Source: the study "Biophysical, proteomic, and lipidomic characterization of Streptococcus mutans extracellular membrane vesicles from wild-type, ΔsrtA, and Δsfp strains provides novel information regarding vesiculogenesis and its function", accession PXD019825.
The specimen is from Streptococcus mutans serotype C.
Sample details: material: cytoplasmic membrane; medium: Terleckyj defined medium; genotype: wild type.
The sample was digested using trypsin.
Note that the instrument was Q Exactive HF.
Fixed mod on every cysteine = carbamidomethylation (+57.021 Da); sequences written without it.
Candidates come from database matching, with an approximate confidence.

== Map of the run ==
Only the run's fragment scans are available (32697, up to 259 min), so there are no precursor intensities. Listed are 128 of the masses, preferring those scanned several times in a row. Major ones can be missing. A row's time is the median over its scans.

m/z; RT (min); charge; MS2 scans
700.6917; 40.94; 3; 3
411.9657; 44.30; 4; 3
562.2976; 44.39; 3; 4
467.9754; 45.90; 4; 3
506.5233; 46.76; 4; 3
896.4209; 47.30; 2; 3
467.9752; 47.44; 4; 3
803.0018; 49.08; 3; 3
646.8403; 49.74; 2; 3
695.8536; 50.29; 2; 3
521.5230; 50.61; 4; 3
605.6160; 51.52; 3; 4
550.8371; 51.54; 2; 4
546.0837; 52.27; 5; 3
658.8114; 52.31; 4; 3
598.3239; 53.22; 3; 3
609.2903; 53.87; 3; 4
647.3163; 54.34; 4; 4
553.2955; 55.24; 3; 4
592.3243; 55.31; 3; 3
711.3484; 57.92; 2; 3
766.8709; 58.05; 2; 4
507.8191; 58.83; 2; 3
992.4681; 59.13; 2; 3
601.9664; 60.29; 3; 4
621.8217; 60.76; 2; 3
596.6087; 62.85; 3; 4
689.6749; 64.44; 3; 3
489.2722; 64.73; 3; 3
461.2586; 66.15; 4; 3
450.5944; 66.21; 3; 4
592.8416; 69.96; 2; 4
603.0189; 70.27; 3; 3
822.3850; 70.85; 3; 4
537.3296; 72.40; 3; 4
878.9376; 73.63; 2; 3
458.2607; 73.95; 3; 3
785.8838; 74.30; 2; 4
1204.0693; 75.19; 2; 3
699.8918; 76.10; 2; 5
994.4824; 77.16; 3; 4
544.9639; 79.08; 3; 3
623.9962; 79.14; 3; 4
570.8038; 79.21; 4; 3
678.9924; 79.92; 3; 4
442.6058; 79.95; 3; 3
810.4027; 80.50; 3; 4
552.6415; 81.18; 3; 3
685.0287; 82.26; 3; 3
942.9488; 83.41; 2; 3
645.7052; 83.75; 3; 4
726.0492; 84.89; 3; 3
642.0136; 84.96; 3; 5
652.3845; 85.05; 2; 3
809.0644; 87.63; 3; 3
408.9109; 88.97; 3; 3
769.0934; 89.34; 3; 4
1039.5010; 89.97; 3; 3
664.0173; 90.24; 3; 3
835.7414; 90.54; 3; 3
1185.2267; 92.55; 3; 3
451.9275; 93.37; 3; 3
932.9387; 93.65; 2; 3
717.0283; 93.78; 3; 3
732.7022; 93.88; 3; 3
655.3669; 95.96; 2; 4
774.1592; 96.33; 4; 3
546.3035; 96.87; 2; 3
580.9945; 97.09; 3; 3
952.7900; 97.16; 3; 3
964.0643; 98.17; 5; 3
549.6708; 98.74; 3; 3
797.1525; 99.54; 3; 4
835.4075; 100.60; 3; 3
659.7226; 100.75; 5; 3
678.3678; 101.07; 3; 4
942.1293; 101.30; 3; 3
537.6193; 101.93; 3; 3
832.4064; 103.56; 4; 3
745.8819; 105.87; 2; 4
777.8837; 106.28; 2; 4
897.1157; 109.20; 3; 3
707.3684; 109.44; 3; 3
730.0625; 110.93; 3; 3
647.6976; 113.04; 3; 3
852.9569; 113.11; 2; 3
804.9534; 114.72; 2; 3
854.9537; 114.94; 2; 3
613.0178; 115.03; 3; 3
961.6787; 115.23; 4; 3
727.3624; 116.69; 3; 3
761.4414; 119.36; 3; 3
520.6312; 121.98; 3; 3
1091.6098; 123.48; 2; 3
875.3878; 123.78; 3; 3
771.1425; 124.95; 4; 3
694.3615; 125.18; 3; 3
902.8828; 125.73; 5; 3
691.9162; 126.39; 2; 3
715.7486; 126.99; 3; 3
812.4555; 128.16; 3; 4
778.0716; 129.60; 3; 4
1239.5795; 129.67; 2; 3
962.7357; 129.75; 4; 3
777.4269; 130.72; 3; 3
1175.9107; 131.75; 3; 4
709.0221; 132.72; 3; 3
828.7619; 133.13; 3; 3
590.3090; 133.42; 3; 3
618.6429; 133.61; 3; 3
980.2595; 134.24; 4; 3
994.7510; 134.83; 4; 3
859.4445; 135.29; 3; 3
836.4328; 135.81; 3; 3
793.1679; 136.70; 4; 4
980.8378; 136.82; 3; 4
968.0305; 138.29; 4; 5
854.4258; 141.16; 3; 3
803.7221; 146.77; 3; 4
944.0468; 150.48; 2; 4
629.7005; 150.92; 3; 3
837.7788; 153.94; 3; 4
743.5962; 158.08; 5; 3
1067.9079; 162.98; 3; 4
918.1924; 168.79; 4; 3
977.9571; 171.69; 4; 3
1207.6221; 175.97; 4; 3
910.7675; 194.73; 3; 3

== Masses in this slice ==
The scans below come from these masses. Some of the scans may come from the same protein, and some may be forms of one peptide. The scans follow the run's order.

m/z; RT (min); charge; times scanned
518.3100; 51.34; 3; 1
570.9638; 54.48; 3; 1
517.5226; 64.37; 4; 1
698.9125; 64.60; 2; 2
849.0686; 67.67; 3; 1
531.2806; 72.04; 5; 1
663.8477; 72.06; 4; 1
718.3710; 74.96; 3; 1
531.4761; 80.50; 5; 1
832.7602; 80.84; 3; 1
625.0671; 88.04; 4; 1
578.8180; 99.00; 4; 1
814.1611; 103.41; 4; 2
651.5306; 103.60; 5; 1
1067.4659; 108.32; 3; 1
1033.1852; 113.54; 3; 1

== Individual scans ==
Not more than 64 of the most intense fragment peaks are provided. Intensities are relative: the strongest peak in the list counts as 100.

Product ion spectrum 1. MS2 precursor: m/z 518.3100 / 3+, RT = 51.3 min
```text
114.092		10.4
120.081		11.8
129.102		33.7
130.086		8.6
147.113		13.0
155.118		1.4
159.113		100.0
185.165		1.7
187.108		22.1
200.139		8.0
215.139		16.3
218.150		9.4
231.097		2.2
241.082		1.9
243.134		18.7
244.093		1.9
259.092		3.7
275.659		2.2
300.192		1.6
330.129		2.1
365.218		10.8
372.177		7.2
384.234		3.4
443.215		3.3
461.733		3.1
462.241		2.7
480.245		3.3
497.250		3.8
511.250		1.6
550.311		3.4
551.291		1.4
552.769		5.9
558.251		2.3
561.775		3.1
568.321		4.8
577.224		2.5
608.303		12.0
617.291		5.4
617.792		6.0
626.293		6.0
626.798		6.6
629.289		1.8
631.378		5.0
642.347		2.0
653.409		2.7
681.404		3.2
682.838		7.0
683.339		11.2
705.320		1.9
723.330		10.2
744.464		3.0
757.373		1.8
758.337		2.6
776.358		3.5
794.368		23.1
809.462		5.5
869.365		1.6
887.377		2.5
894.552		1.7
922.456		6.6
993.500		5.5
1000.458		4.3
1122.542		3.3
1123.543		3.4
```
Fragment annotation:
* 147.11 = y1 +K
* 631.38 = y7
* 744.46 = y8 +I
* 384.23 = b3 +RLN
* 568.32 = b5 +PS
* 681.40 = b6 +I
* 809.46 = b7 +Q
* 129.10 = y1-18
* 130.09 = y1-17
* 550.31 = b5-18
* 551.29 = b5-17
* 275.66 = b5-18^2
* 653.41 = a6
Sequence: RLNPSIQIIGTGGVK (90%)
Protein: Dihydroorotate dehydrogenase (pyrD, Q8DVA1)
Apparently also in the isolation window: SVLEEAKADGADFAK (3+, m/z 517.59): b2 187.11, y2 218.15, b3 300.19, y3 365.22, y4 480.25, y6 608.30, y7 723.33, y8 794.37, y10 993.50, y11 1122.54

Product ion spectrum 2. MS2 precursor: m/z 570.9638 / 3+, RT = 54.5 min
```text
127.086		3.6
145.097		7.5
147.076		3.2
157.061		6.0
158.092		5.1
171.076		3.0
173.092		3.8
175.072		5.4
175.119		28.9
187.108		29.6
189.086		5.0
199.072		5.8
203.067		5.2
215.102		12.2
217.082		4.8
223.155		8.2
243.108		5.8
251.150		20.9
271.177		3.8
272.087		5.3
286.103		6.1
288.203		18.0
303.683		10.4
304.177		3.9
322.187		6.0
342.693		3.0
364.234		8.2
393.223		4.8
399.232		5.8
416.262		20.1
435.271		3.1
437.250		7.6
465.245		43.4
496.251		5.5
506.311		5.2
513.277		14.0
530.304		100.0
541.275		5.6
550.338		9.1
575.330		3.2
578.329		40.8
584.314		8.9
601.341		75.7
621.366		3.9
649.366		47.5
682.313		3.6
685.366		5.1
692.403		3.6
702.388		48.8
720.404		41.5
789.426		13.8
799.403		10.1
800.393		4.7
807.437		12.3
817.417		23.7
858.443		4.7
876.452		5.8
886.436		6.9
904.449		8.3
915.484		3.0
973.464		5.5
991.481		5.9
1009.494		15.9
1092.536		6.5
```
Fragment annotation:
* 175.12 = y1 +R
* 288.20 = y2 +L
* 416.26 = y3 +Q
* 530.30 = y4 +N
* 601.34 = y5 +A
* 702.39 = y6 +T
* 817.42 = y7 +D
* 904.45 = y8 +S
* 991.48 = y9 +S
* 215.10 = b2 +DV
* 465.25 = b4 +IH
* 578.33 = b5 +L
* 649.37 = b6 +A
* 720.40 = b7 +A
* 807.44 = b8 +S
* 1009.49 = b10 +SD
* 158.09 = y1-17
* 271.18 = y2-17
* 399.23 = y3-17
* 513.28 = y4-17
* 584.31 = y5-17
* 685.37 = y6-17
* 342.69 = y6-18^2
* 799.40 = y7-18
* 800.39 = y7-17
* 886.44 = y8-18
* 973.46 = y9-18
* 789.43 = b8-18
* 876.45 = b9-18
* 1092.54 = b11-18
* 187.11 = a2
* 437.25 = a4
* 550.34 = a5
* 145.10 = int. TA-28
* 147.08 = int. SS-28
* 157.06 = int. SS-18
* 173.09 = int. TA
* 175.07 = int. SS
* 189.09 = int. DT-28
* 199.07 = int. DT-18
* 203.07 = int. SD
* 217.08 = int. DT
* 223.16 = int. IH-28
* 243.11 = int. NQ
* 251.15 = int. IH
* 322.19 = int. HLA
* 364.23 = int. IHL
* 393.22 = int. HLAA
* 435.27 = int. IHLA
Sequence: DVIHLAASSDTANQLR (99%)
Protein: Trk system potassium uptake protein TrkA (IGS65_000920, A0AAX1K2S7)

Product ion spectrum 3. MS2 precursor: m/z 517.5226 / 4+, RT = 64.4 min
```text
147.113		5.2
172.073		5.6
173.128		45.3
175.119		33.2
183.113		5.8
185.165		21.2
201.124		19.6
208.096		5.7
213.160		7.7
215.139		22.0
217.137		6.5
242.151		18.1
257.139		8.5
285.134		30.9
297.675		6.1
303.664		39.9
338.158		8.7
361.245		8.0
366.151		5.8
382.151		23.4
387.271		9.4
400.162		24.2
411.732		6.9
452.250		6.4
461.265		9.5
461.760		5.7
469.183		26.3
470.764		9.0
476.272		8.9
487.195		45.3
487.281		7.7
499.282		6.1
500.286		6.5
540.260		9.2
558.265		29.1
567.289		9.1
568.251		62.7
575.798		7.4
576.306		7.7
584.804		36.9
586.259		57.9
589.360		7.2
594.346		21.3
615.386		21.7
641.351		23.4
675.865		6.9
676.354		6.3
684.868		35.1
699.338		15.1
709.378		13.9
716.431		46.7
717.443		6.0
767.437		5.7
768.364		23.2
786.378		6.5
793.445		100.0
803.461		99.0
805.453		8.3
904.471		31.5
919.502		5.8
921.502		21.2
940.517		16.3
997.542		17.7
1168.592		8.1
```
Fragment annotation:
* 175.12 = y1 +R
* 387.27 = y3 +IV
* 615.39 = y5 +VE
* 716.43 = y6 +T
* 803.46 = y7 +S
* 940.52 = y8 +H
* 470.76 = y8^2
* 997.54 = y9 +G
* 499.28 = y9^2
* 1168.59 = y11 +GN
* 584.80 = y11^2
* 641.35 = y12^2 +L
* 684.87 = y13^2 +S
* 285.13 = b2 +HF
* 400.16 = b3 +D
* 487.20 = b4 +S
* 586.26 = b5 +V
* 699.34 = b6 +L
* 786.38 = b7 +S
* 461.76 = y8-18^2
* 575.80 = y11-18^2
* 675.87 = y13-18^2
* 676.35 = y13-17^2
* 382.15 = b3-18
* 469.18 = b4-18
* 568.25 = b5-18
* 768.36 = b7-18
* 257.14 = a2
* 558.27 = a5
* 172.07 = int. GN
* 173.13 = int. LS-28
* 183.11 = int. LS-18
* 185.17 = int. VL-28
* 201.12 = int. LS
* 213.16 = int. VL
* 366.15 = int. GNGH
Sequence: HFDSVLSLGNGHSTVEIVR (99%)
Protein: Trk system potassium uptake protein TrkA (IGS65_000920, A0AAX1K2S7)

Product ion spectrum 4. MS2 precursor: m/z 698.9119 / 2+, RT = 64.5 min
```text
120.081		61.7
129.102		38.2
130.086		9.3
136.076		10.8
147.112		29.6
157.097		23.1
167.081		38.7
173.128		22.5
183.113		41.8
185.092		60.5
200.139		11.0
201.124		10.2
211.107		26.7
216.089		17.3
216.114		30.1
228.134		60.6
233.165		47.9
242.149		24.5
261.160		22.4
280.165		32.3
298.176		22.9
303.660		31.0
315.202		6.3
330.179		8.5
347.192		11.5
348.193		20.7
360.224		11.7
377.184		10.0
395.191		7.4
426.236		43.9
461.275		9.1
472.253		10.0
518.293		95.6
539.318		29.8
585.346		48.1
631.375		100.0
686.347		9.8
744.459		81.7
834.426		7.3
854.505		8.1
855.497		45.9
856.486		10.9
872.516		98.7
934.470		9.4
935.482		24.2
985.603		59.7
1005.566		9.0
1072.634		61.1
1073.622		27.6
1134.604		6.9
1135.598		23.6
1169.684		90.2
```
Relative to scan 1, this peptide measures about 156.10 Da lighter. The peaks in common include scan 1's y1, y7 and y8. Shifted by that mass: that scan's b3 to 228.13 (b2 here).
Fragment annotation:
* 147.11 = y1 +K
* 360.22 = y4 +GGV
* 461.28 = y5 +T
* 518.29 = y6 +G
* 631.38 = y7 +I
* 744.46 = y8 +I
* 872.52 = y9 +Q
* 985.60 = y10 +I
* 1072.63 = y11 +S
* 1169.68 = y12 +P
* 585.35 = y12^2
* 228.13 = b2 +LN
* 129.10 = y1-18
* 130.09 = y1-17
* 854.51 = y9-18
* 855.50 = y9-17
* 211.11 = b2-17
* 395.19 = b4-17
* 1134.60 = b12-17
* 200.14 = a2
* 157.10 = int. GV
* 167.08 = int. PS-18
* 173.13 = int. SI-28
* 183.11 = int. SI-18
* 185.09 = int. PS
* 201.12 = int. SI
* 242.15 = int. IQ
* 280.17 = int. PSI-18
* 298.18 = int. PSI
* 426.24 = int. PSIQ
* 539.32 = int. PSIQI
Sequence: LNPSIQIIGTGGVK (99%)
Protein: Dihydroorotate dehydrogenase (pyrD, Q8DVA1)

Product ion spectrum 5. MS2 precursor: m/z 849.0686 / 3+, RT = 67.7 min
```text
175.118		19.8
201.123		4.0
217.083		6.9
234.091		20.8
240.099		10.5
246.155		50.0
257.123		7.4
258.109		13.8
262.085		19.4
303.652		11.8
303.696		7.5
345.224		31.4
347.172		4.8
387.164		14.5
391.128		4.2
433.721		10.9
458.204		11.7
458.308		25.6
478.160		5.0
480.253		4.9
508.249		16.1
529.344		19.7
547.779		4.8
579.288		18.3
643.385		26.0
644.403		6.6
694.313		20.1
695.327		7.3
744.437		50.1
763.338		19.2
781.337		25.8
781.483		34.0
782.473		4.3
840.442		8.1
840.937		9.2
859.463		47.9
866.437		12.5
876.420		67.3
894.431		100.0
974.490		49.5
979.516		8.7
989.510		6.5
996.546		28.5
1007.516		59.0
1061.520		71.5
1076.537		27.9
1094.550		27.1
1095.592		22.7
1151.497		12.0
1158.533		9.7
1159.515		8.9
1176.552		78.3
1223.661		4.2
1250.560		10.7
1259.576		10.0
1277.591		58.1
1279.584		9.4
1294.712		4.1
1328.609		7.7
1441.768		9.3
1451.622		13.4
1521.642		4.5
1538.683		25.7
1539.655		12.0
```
Fragment annotation: no ion series assigned
Sequence: no confident match

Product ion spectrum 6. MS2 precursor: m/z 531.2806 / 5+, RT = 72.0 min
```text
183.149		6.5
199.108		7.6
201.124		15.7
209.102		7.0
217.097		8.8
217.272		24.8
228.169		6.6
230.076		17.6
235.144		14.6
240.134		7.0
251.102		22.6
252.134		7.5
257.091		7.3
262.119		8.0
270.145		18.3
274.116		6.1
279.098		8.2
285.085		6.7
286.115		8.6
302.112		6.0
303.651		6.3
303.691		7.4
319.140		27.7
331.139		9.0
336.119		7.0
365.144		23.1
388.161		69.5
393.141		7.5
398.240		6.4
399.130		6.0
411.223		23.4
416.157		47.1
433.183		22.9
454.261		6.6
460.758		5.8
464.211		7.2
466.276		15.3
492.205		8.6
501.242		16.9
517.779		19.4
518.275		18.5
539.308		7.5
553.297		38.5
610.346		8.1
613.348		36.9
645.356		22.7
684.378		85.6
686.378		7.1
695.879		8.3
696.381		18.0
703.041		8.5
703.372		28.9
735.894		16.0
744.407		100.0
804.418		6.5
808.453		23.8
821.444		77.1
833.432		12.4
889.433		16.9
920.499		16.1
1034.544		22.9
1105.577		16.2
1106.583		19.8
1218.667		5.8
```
Fragment annotation:
* 466.28 = y3 +YKR
* 613.35 = y4 +F
* 684.38 = y5 +A
* 821.44 = y6 +H
* 411.22 = y6^2
* 920.50 = y7 +V
* 460.76 = y7^2
* 1034.54 = y8 +N
* 517.78 = y8^2
* 1105.58 = y9 +A
* 553.30 = y9^2
* 1218.67 = y10 +L
* 645.36 = y11^2 +A
* 695.88 = y12^2 +T
* 744.41 = y13^2 +P
* 808.45 = y14^2 +K
* 539.31 = y14^3
* 703.04 = y19^3
* 319.14 = b3 +NGF
* 433.18 = b5 +GG
* 804.42 = y6-17
* 735.89 = y13-17^2
* 302.11 = b3-17
* 416.16 = b5-17
* 199.11 = int. PT
* 209.10 = int. HA
* 228.17 = int. VK
* 230.08 = int. GGD
* 251.10 = int. DY-28
* 252.13 = int. PTA-18
* 262.12 = int. GFG
* 270.15 = int. PTA
* 279.10 = int. DY
* 336.12 = int. GDY
* 393.14 = int. GGDY
* 398.24 = int. KPTA
* 454.26 = int. PTALA
* 1106.58 = y9 iso1
Sequence: NGFGGIGGDYVKPTALANVHAFYKR (99%)
Protein: Dihydroorotate dehydrogenase (pyrD, Q8DVA1)

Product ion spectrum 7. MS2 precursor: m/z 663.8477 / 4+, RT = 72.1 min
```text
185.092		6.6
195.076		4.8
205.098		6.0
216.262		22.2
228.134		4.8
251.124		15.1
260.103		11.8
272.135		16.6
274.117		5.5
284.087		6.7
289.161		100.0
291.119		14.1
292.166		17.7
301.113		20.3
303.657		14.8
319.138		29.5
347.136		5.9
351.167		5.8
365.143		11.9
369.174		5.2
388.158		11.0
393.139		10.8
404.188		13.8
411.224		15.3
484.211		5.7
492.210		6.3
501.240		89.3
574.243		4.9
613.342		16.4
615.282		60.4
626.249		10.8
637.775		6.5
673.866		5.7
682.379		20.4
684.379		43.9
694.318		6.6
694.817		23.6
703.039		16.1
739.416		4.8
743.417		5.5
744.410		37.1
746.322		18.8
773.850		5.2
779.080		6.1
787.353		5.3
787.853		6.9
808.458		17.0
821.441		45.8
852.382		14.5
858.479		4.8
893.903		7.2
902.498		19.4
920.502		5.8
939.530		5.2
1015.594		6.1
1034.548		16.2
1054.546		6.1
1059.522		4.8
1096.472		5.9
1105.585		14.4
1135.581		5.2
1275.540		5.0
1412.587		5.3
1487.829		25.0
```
Same neutral mass as scan 6, at another charge and at about the same time. Shared peaks include scan 6's y6, y6^2, y7, y8, y9, y13^2, y14^2 and y19^3.
Fragment annotation:
* 613.34 = y4
* 684.38 = y5 +A
* 821.44 = y6 +H
* 411.22 = y6^2
* 920.50 = y7 +V
* 1034.55 = y8 +N
* 1105.59 = y9 +A
* 1487.83 = y13
* 744.41 = y13^2
* 808.46 = y14^2 +K
* 939.53 = y16^2 +YV
* 703.04 = y19^3 +GGD
* 319.14 = b3 +NGF
* 228.13 = int. GGI
* 393.14 = int. GGDY
Sequence: NGFGGIGGDYVKPTALANVHAFYKR (90%)
Protein: Dihydroorotate dehydrogenase (pyrD, Q8DVA1)
Apparently also in the isolation window: YKGLGEMDDHQLWETTMNPDNR (4+, m/z 663.30): y2 289.16, b2 292.17, y3 404.19, y4 501.24, y5 615.28, y6 746.32

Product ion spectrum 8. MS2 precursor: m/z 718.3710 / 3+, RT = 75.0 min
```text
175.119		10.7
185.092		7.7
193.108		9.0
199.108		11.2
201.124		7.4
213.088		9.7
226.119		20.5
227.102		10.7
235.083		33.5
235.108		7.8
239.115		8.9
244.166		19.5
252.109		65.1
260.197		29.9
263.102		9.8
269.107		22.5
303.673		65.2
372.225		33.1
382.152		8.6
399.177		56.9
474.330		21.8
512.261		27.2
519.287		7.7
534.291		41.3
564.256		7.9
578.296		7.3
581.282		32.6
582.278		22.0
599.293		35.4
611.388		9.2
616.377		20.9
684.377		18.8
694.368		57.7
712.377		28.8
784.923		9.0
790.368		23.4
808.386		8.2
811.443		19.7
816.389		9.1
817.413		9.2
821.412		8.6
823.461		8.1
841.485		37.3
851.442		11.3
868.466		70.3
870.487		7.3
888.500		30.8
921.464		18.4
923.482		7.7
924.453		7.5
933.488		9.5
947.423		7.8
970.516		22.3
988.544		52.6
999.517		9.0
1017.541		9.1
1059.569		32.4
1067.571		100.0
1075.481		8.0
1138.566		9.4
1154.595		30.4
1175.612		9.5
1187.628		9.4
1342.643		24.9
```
Fragment annotation:
* 260.20 = y2 +LK
* 474.33 = y4 +TI
* 611.39 = y5 +H
* 841.49 = y7 +ET
* 970.52 = y8 +E
* 1067.57 = y9 +P
* 534.29 = y9^2
* 1154.60 = y10 +S
* 252.11 = b2 +NH
* 399.18 = b3 +F
* 512.26 = b4 +L
* 599.29 = b5 +S
* 712.38 = b6 +L
* 811.44 = b7 +V
* 868.47 = b8 +G
* 999.52 = b9 +M
* 823.46 = y7-18
* 235.08 = b2-17
* 382.15 = b3-17
* 581.28 = b5-18
* 694.37 = b6-18
* 851.44 = b8-17
* 185.09 = int. SP
* 199.11 = int. PE-28
* 201.12 = int. LS
* 227.10 = int. PE
* 239.12 = int. TH
Sequence: NHFLSLVGMSPEETHTILK (99%)
Protein: Dihydroorotate dehydrogenase (pyrD, Q8DVA1)

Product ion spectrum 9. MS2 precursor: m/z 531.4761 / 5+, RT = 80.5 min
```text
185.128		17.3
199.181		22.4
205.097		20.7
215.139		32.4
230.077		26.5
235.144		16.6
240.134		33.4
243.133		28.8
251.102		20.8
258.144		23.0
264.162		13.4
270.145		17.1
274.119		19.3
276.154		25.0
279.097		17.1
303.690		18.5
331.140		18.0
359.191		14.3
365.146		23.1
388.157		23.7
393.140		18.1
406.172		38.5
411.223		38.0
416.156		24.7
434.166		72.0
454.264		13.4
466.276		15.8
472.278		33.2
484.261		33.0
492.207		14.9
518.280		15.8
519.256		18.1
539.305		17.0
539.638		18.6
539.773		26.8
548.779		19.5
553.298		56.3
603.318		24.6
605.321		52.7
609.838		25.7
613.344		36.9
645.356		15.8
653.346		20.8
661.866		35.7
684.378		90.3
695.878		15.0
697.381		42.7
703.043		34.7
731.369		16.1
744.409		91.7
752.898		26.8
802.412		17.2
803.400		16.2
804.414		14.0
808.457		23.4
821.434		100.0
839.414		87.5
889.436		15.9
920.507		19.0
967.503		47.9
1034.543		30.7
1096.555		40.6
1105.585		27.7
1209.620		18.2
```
Compared with scan 6, this peptide measures about 0.98 Da heavier. Shared peaks include scan 6's y9, y9^2, y11^2, y12^2, y13^2, y14^2, y14^3 and y19^3. Shifted by that mass: scan 6's b5 to 434.17.
Fragment annotation:
* 466.28 = y3 +YKR
* 613.34 = y4 +F
* 684.38 = y5 +A
* 821.43 = y6 +H
* 411.22 = y6^2
* 920.51 = y7 +V
* 1034.54 = y8 +N
* 1105.59 = y9 +A
* 553.30 = y9^2
* 609.84 = y10^2 +L
* 645.36 = y11^2 +A
* 695.88 = y12^2 +T
* 744.41 = y13^2 +P
* 808.46 = y14^2 +K
* 539.31 = y14^3
* 703.04 = y19^3
* 434.17 = b5
* 804.41 = y6-17
* 416.16 = b5-18
* 406.17 = a5
* 230.08 = int. GGD
* 270.15 = int. PTA
* 393.14 = int. GGDY
* 454.26 = int. PTALA
* 539.64 = y14^3 iso1
Sequence: N(deam)GFGGIGGDYVKPTALANVHAFYKR (95%)
Protein: Dihydroorotate dehydrogenase (pyrD, Q8DVA1)

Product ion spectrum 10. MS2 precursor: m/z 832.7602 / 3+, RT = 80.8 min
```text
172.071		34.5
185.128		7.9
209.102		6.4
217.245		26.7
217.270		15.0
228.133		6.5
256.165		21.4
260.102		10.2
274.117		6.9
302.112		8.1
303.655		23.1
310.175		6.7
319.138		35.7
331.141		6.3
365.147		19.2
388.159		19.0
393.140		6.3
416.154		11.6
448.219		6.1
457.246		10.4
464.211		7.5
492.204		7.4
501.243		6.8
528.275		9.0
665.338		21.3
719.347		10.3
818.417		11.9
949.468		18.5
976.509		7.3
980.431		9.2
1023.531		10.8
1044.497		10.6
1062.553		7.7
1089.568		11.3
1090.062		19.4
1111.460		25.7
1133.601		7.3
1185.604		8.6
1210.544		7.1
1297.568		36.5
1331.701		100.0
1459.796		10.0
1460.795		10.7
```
Against scan 7, this peptide measures about 156.10 Da lighter. Recurring here: scan 7's b3. Moved by the same mass: that scan's y4 to 457.25 (y3 here), y5 to 528.28 (y4 here), y6 to 665.34 (y5 here), y13 to 1331.70 (y12 here).
Fragment annotation:
* 310.18 = y2 +YK
* 457.25 = y3 +F
* 528.28 = y4 +A
* 665.34 = y5 +H
* 1062.55 = y9
* 1133.60 = y10 +A
* 1331.70 = y12 +PT
* 1459.80 = y13 +K
* 1089.57 = y21^2
* 172.07 = b2 +NG
* 319.14 = b3 +F
* 1023.53 = y19-18^2
* 302.11 = b3-17
* 416.15 = b5-17
* 209.10 = int. HA
* 228.13 = int. GGI
* 393.14 = int. GGDY
* 1090.06 = y21^2 iso1
* 1460.80 = y13 iso1
Sequence: NGFGGIGGDYVKPTALANVHAFYK (90%)
Protein: Dihydroorotate dehydrogenase (pyrD, Q8DVA1)
Apparently also in the isolation window: LAALSVMDQSTTWDK (2+, m/z 833.41): b2 185.13, b3 256.17, y3 448.22, y8 980.43, y9 1111.46, y11 1297.57

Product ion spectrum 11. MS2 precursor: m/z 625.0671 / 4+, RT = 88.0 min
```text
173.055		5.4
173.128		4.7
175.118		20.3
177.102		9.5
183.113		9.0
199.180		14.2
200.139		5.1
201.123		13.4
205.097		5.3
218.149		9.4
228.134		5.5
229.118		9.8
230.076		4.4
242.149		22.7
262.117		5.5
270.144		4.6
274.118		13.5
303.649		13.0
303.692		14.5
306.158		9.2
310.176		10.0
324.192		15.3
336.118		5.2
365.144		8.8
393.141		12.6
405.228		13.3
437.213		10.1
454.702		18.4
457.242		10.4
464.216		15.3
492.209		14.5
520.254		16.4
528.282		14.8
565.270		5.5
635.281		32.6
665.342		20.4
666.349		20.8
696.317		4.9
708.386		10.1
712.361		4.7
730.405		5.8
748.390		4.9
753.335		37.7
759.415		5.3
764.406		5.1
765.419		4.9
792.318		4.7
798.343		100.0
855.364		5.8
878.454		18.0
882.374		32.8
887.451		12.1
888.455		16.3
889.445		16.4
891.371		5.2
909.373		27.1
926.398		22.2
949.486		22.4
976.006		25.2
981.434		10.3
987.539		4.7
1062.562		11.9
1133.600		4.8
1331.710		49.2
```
Compared with scan 10, this peptide measures about 0.98 Da heavier. The peaks in common include that scan's y2, y3, y4, y5, y9, y10 and y12. Shifted by that mass: scan 10's b2 to 173.06.
Fragment annotation:
* 310.18 = y2 +YK
* 457.24 = y3 +F
* 528.28 = y4 +A
* 665.34 = y5 +H
* 764.41 = y6 +V
* 878.45 = y7 +N
* 949.49 = y8 +A
* 1062.56 = y9 +L
* 1133.60 = y10 +A
* 1331.71 = y12 +PT
* 666.35 = y12^2
* 730.41 = y13^2 +K
* 976.01 = y18^2
* 173.06 = b2 +N(deam)G
* 228.13 = int. GGI
* 230.08 = int. GGD
* 262.12 = int. GFG
* 270.14 = int. PTA
* 336.12 = int. GDY
* 393.14 = int. GGDY
Sequence: N(deam)GFGGIGGDYVKPTALANVHAFYK (95%)
Protein: Dihydroorotate dehydrogenase (pyrD, Q8DVA1)

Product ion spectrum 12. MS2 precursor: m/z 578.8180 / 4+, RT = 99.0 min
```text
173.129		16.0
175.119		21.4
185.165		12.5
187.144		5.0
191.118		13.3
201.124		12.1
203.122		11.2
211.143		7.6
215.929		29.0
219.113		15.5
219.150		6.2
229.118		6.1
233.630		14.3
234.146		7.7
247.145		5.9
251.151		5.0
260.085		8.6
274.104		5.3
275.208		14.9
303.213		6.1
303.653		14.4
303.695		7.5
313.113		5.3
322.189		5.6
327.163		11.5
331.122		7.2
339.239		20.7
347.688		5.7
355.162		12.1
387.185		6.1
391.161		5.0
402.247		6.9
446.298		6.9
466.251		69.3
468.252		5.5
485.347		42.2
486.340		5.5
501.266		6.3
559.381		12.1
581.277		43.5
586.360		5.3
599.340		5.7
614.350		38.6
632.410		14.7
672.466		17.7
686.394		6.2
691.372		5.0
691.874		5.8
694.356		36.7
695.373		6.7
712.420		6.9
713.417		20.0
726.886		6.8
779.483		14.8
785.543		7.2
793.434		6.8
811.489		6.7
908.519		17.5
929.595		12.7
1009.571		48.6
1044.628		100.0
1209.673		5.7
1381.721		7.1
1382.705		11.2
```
Fragment annotation:
* 275.21 = y2 +KK
* 485.35 = y4 +PL
* 632.41 = y5 +F
* 779.48 = y6 +F
* 908.52 = y7 +E
* 1009.57 = y8 +T
* 1209.67 = y10 +SI
* 1381.72 = y12 +GD
* 691.37 = y12^2
* 726.89 = y13^2 +A
* 501.27 = b5
* 614.35 = b6 +I
* 713.42 = b7 +V
* 211.14 = b2-17
* 694.36 = b14-17^2
* 586.36 = a6
* 260.09 = int. GDS
* 274.10 = int. ADS
* 331.12 = int. AGDS
* 339.24 = int. PLK
* 387.19 = int. ADSI
* 391.16 = int. FAGD
* 691.87 = y12^2 iso1
Sequence: VKADSIVFAGDSITEFFPLKK (99%)
Protein: Lipase (IGS65_002730, A0AAX1K3U0)
Apparently also in the isolation window: ALHDNFSIKEGLMTTIHAYTGDQMVLDGPHR (6+, m/z 578.79): y1 175.12, b3 322.19, y4 466.25, y5 581.28, y7 793.43

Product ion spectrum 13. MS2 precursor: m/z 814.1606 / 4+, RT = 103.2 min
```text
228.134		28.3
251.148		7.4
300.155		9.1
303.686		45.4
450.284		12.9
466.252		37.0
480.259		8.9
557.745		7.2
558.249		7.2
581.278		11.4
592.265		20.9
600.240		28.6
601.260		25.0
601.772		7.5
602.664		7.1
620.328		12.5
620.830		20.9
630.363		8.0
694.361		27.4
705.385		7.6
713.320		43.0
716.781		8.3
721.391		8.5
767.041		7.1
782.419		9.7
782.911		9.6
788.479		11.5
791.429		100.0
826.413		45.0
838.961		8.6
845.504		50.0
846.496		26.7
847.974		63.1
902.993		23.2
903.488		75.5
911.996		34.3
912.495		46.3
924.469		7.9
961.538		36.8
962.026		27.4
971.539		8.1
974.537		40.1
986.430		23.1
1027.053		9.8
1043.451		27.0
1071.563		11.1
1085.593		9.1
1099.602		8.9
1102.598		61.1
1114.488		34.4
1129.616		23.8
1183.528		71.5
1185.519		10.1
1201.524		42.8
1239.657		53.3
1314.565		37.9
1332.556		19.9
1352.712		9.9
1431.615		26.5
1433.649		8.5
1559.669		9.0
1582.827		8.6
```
Fragment annotation:
* 450.28 = y3 +FKR
* 788.48 = y6 +PQI
* 845.50 = y7 +G
* 974.54 = y8 +E
* 1102.60 = y9 +Q
* 1239.66 = y10 +H
* 620.33 = y10^2
* 791.43 = y14^2
* 847.97 = y15^2 +I
* 912.00 = y16^2 +Q
* 961.54 = y17^2 +V
* 1027.05 = y18^2 +M
* 600.24 = b5
* 713.32 = b6 +I
* 826.41 = b7 +L
* 986.43 = b8 +C
* 1043.45 = b9 +G
* 1114.49 = b10 +A
* 557.75 = b10^2
* 1201.52 = b11 +S
* 601.26 = b11^2
* 1332.56 = b12 +M
* 1431.62 = b13 +V
* 1559.67 = b14 +Q
* 1085.59 = y9-17
* 782.42 = y14-18^2
* 782.91 = y14-17^2
* 838.96 = y15-18^2
* 902.99 = y16-18^2
* 903.49 = y16-17^2
* 1183.53 = b11-18
* 592.27 = b11-18^2
* 1314.57 = b12-18
* 228.13 = int. VQ
* 251.15 = int. HI
* 558.25 = b10^2 iso1
* 912.50 = y16^2 iso1
Sequence: DAFEHILCGASMVQIGTALHQEGPQIFKR (99%)
Protein: Dihydroorotate dehydrogenase (pyrD, Q8DVA1)

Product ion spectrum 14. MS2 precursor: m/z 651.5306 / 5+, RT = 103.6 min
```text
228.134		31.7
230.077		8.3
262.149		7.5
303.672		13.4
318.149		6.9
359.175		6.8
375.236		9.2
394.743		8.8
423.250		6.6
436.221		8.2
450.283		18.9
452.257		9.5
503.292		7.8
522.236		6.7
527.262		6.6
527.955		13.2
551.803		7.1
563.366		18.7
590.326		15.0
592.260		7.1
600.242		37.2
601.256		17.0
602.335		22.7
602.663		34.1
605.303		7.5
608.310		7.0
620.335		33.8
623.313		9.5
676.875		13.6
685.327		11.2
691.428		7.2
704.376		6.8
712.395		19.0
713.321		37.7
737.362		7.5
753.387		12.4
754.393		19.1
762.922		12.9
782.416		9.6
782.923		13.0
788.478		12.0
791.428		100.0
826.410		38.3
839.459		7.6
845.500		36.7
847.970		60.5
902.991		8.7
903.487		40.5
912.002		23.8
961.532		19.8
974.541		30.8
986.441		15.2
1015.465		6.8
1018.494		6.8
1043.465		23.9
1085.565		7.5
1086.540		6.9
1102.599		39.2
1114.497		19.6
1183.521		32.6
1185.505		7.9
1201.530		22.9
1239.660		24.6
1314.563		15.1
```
Same neutral mass as scan 13, at another charge and at about the same time. Shared peaks include that scan's y8, y9, y10, y10^2, y14^2, y15^2, y16^2 and y17^2.
Fragment annotation:
* 450.28 = y3 +FKR
* 563.37 = y4 +I
* 691.43 = y5 +Q
* 788.48 = y6 +P
* 394.74 = y6^2
* 845.50 = y7 +G
* 423.25 = y7^2
* 974.54 = y8 +E
* 1102.60 = y9 +Q
* 551.80 = y9^2
* 1239.66 = y10 +H
* 620.34 = y10^2
* 676.88 = y11^2 +L
* 712.40 = y12^2 +A
* 762.92 = y13^2 +T
* 791.43 = y14^2 +G
* 527.96 = y14^3
* 847.97 = y15^2 +I
* 912.00 = y16^2 +Q
* 961.53 = y17^2 +V
* 600.24 = b5
* 713.32 = b6 +I
* 826.41 = b7 +L
* 986.44 = b8 +C
* 1043.47 = b9 +G
* 522.24 = b9^2
* 1114.50 = b10 +A
* 1201.53 = b11 +S
* 1085.57 = y9-17
* 782.42 = y14-18^2
* 782.92 = y14-17^2
* 839.46 = y15-17^2
* 902.99 = y16-18^2
* 903.49 = y16-17^2
* 1183.52 = b11-18
* 592.26 = b11-18^2
* 1314.56 = b12-18
* 685.33 = a6
* 1015.47 = a9
* 228.13 = int. VQ
* 318.15 = int. SMV
* 359.18 = int. MVQ
* 527.26 = int. FEHI
Sequence: DAFEHILCGASMVQIGTALHQEGPQIFKR (99%)
Protein: Dihydroorotate dehydrogenase (pyrD, Q8DVA1)

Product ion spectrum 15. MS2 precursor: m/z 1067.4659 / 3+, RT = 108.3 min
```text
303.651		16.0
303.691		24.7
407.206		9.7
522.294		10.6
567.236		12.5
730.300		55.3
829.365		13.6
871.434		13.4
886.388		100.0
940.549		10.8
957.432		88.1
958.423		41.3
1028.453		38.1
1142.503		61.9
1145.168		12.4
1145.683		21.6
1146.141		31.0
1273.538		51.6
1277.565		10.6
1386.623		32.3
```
Fragment annotation:
* 407.21 = y3 +MTR
* 567.24 = y4 +C
* 730.30 = y5 +Y
* 829.37 = y6 +V
* 886.39 = y7 +G
* 957.43 = y8 +A
* 1028.45 = y9 +A
* 1142.50 = y10 +N
* 1273.54 = y11 +M
* 1386.62 = y12 +L
* 871.43 = b8
* 1277.57 = b12
Sequence: MVSTHTTIGSFDFDNCLMNAAGVYCMTR with an M+1 precursor (85%)
Protein: Dihydroorotate dehydrogenase (pyrD, Q8DVA1)

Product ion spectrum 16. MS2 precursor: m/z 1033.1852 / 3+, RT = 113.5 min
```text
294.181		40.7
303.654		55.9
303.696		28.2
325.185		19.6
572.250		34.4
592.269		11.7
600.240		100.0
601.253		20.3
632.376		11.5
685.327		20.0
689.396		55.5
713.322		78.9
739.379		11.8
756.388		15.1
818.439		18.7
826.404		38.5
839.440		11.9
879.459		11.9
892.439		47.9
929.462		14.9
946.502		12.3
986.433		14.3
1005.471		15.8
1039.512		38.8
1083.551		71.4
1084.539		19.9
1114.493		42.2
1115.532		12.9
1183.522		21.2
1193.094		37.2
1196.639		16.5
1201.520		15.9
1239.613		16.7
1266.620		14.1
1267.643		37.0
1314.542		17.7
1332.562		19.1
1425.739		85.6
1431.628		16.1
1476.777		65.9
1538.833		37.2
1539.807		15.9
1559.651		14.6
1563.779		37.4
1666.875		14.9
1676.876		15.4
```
Against scan 13, this peptide measures about 156.08 Da lighter. Recurring here: scan 13's b5, b6, b7, b8, b10, b11, b12 and b13. Moved by the same mass: that scan's y8 to 818.44 (y7 here), y9 to 946.50 (y8 here).
Fragment annotation:
* 294.18 = y2 +FK
* 632.38 = y5 +PQI
* 689.40 = y6 +G
* 818.44 = y7 +E
* 946.50 = y8 +Q
* 1083.55 = y9 +H
* 1196.64 = y10 +L
* 1425.74 = y13 +GTA
* 1538.83 = y14 +I
* 1666.88 = y15 +Q
* 1193.09 = y22^2
* 600.24 = b5
* 713.32 = b6 +I
* 826.40 = b7 +L
* 986.43 = b8 +C
* 1114.49 = b10 +GA
* 1201.52 = b11 +S
* 1332.56 = b12 +M
* 1431.63 = b13 +V
* 929.46 = y8-17
* 1183.52 = b11-18
* 592.27 = b11-18^2
* 1314.54 = b12-18
* 685.33 = a6
Sequence: DAFEHILCGASMVQIGTALHQEGPQIFK (90%)
Protein: Dihydroorotate dehydrogenase (pyrD, Q8DVA1)

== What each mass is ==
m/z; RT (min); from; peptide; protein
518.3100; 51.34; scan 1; RLNPSIQIIGTGGVK; pyrD
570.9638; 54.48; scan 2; DVIHLAASSDTANQLR; Trk system potassium uptake protein TrkA (A0AAX1K2S7)
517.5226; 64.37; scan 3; HFDSVLSLGNGHSTVEIVR; Trk system potassium uptake protein TrkA (A0AAX1K2S7)
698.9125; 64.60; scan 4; LNPSIQIIGTGGVK; pyrD
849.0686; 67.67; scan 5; unlabelled; -
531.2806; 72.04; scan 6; NGFGGIGGDYVKPTALANVHAFYKR; pyrD
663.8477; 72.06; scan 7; NGFGGIGGDYVKPTALANVHAFYKR; pyrD
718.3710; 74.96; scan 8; NHFLSLVGMSPEETHTILK; pyrD
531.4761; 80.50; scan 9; N(deam)GFGGIGGDYVKPTALANVHAFYKR; pyrD
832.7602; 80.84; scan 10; NGFGGIGGDYVKPTALANVHAFYK; pyrD
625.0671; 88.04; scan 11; N(deam)GFGGIGGDYVKPTALANVHAFYK; pyrD
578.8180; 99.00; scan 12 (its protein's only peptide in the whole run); VKADSIVFAGDSITEFFPLKK; Lipase (A0AAX1K3U0) (rests on one peptide)
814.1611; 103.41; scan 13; DAFEHILCGASMVQIGTALHQEGPQIFKR; pyrD
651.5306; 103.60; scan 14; DAFEHILCGASMVQIGTALHQEGPQIFKR; pyrD
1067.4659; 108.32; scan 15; MVSTHTTIGSFDFDNCLMNAAGVYCMTR with an M+1 precursor; pyrD
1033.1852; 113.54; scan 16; DAFEHILCGASMVQIGTALHQEGPQIFK; pyrD

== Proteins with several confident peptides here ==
- Scans 1, 4, 6, 7, 8, 9, 10, 11, 13, 14, 15 and 16: 8 peptides of Dihydroorotate dehydrogenase (pyrD, Q8DVA1). These scans cover residues 1-28, 96-114, 213-251 and 255-283 of its 311 residues.
- Scans 2 and 3: 2 peptides of Trk system potassium uptake protein TrkA (IGS65_000920, A0AAX1K2S7). These scans cover residues 134-152 and 197-212 of its 217 residues.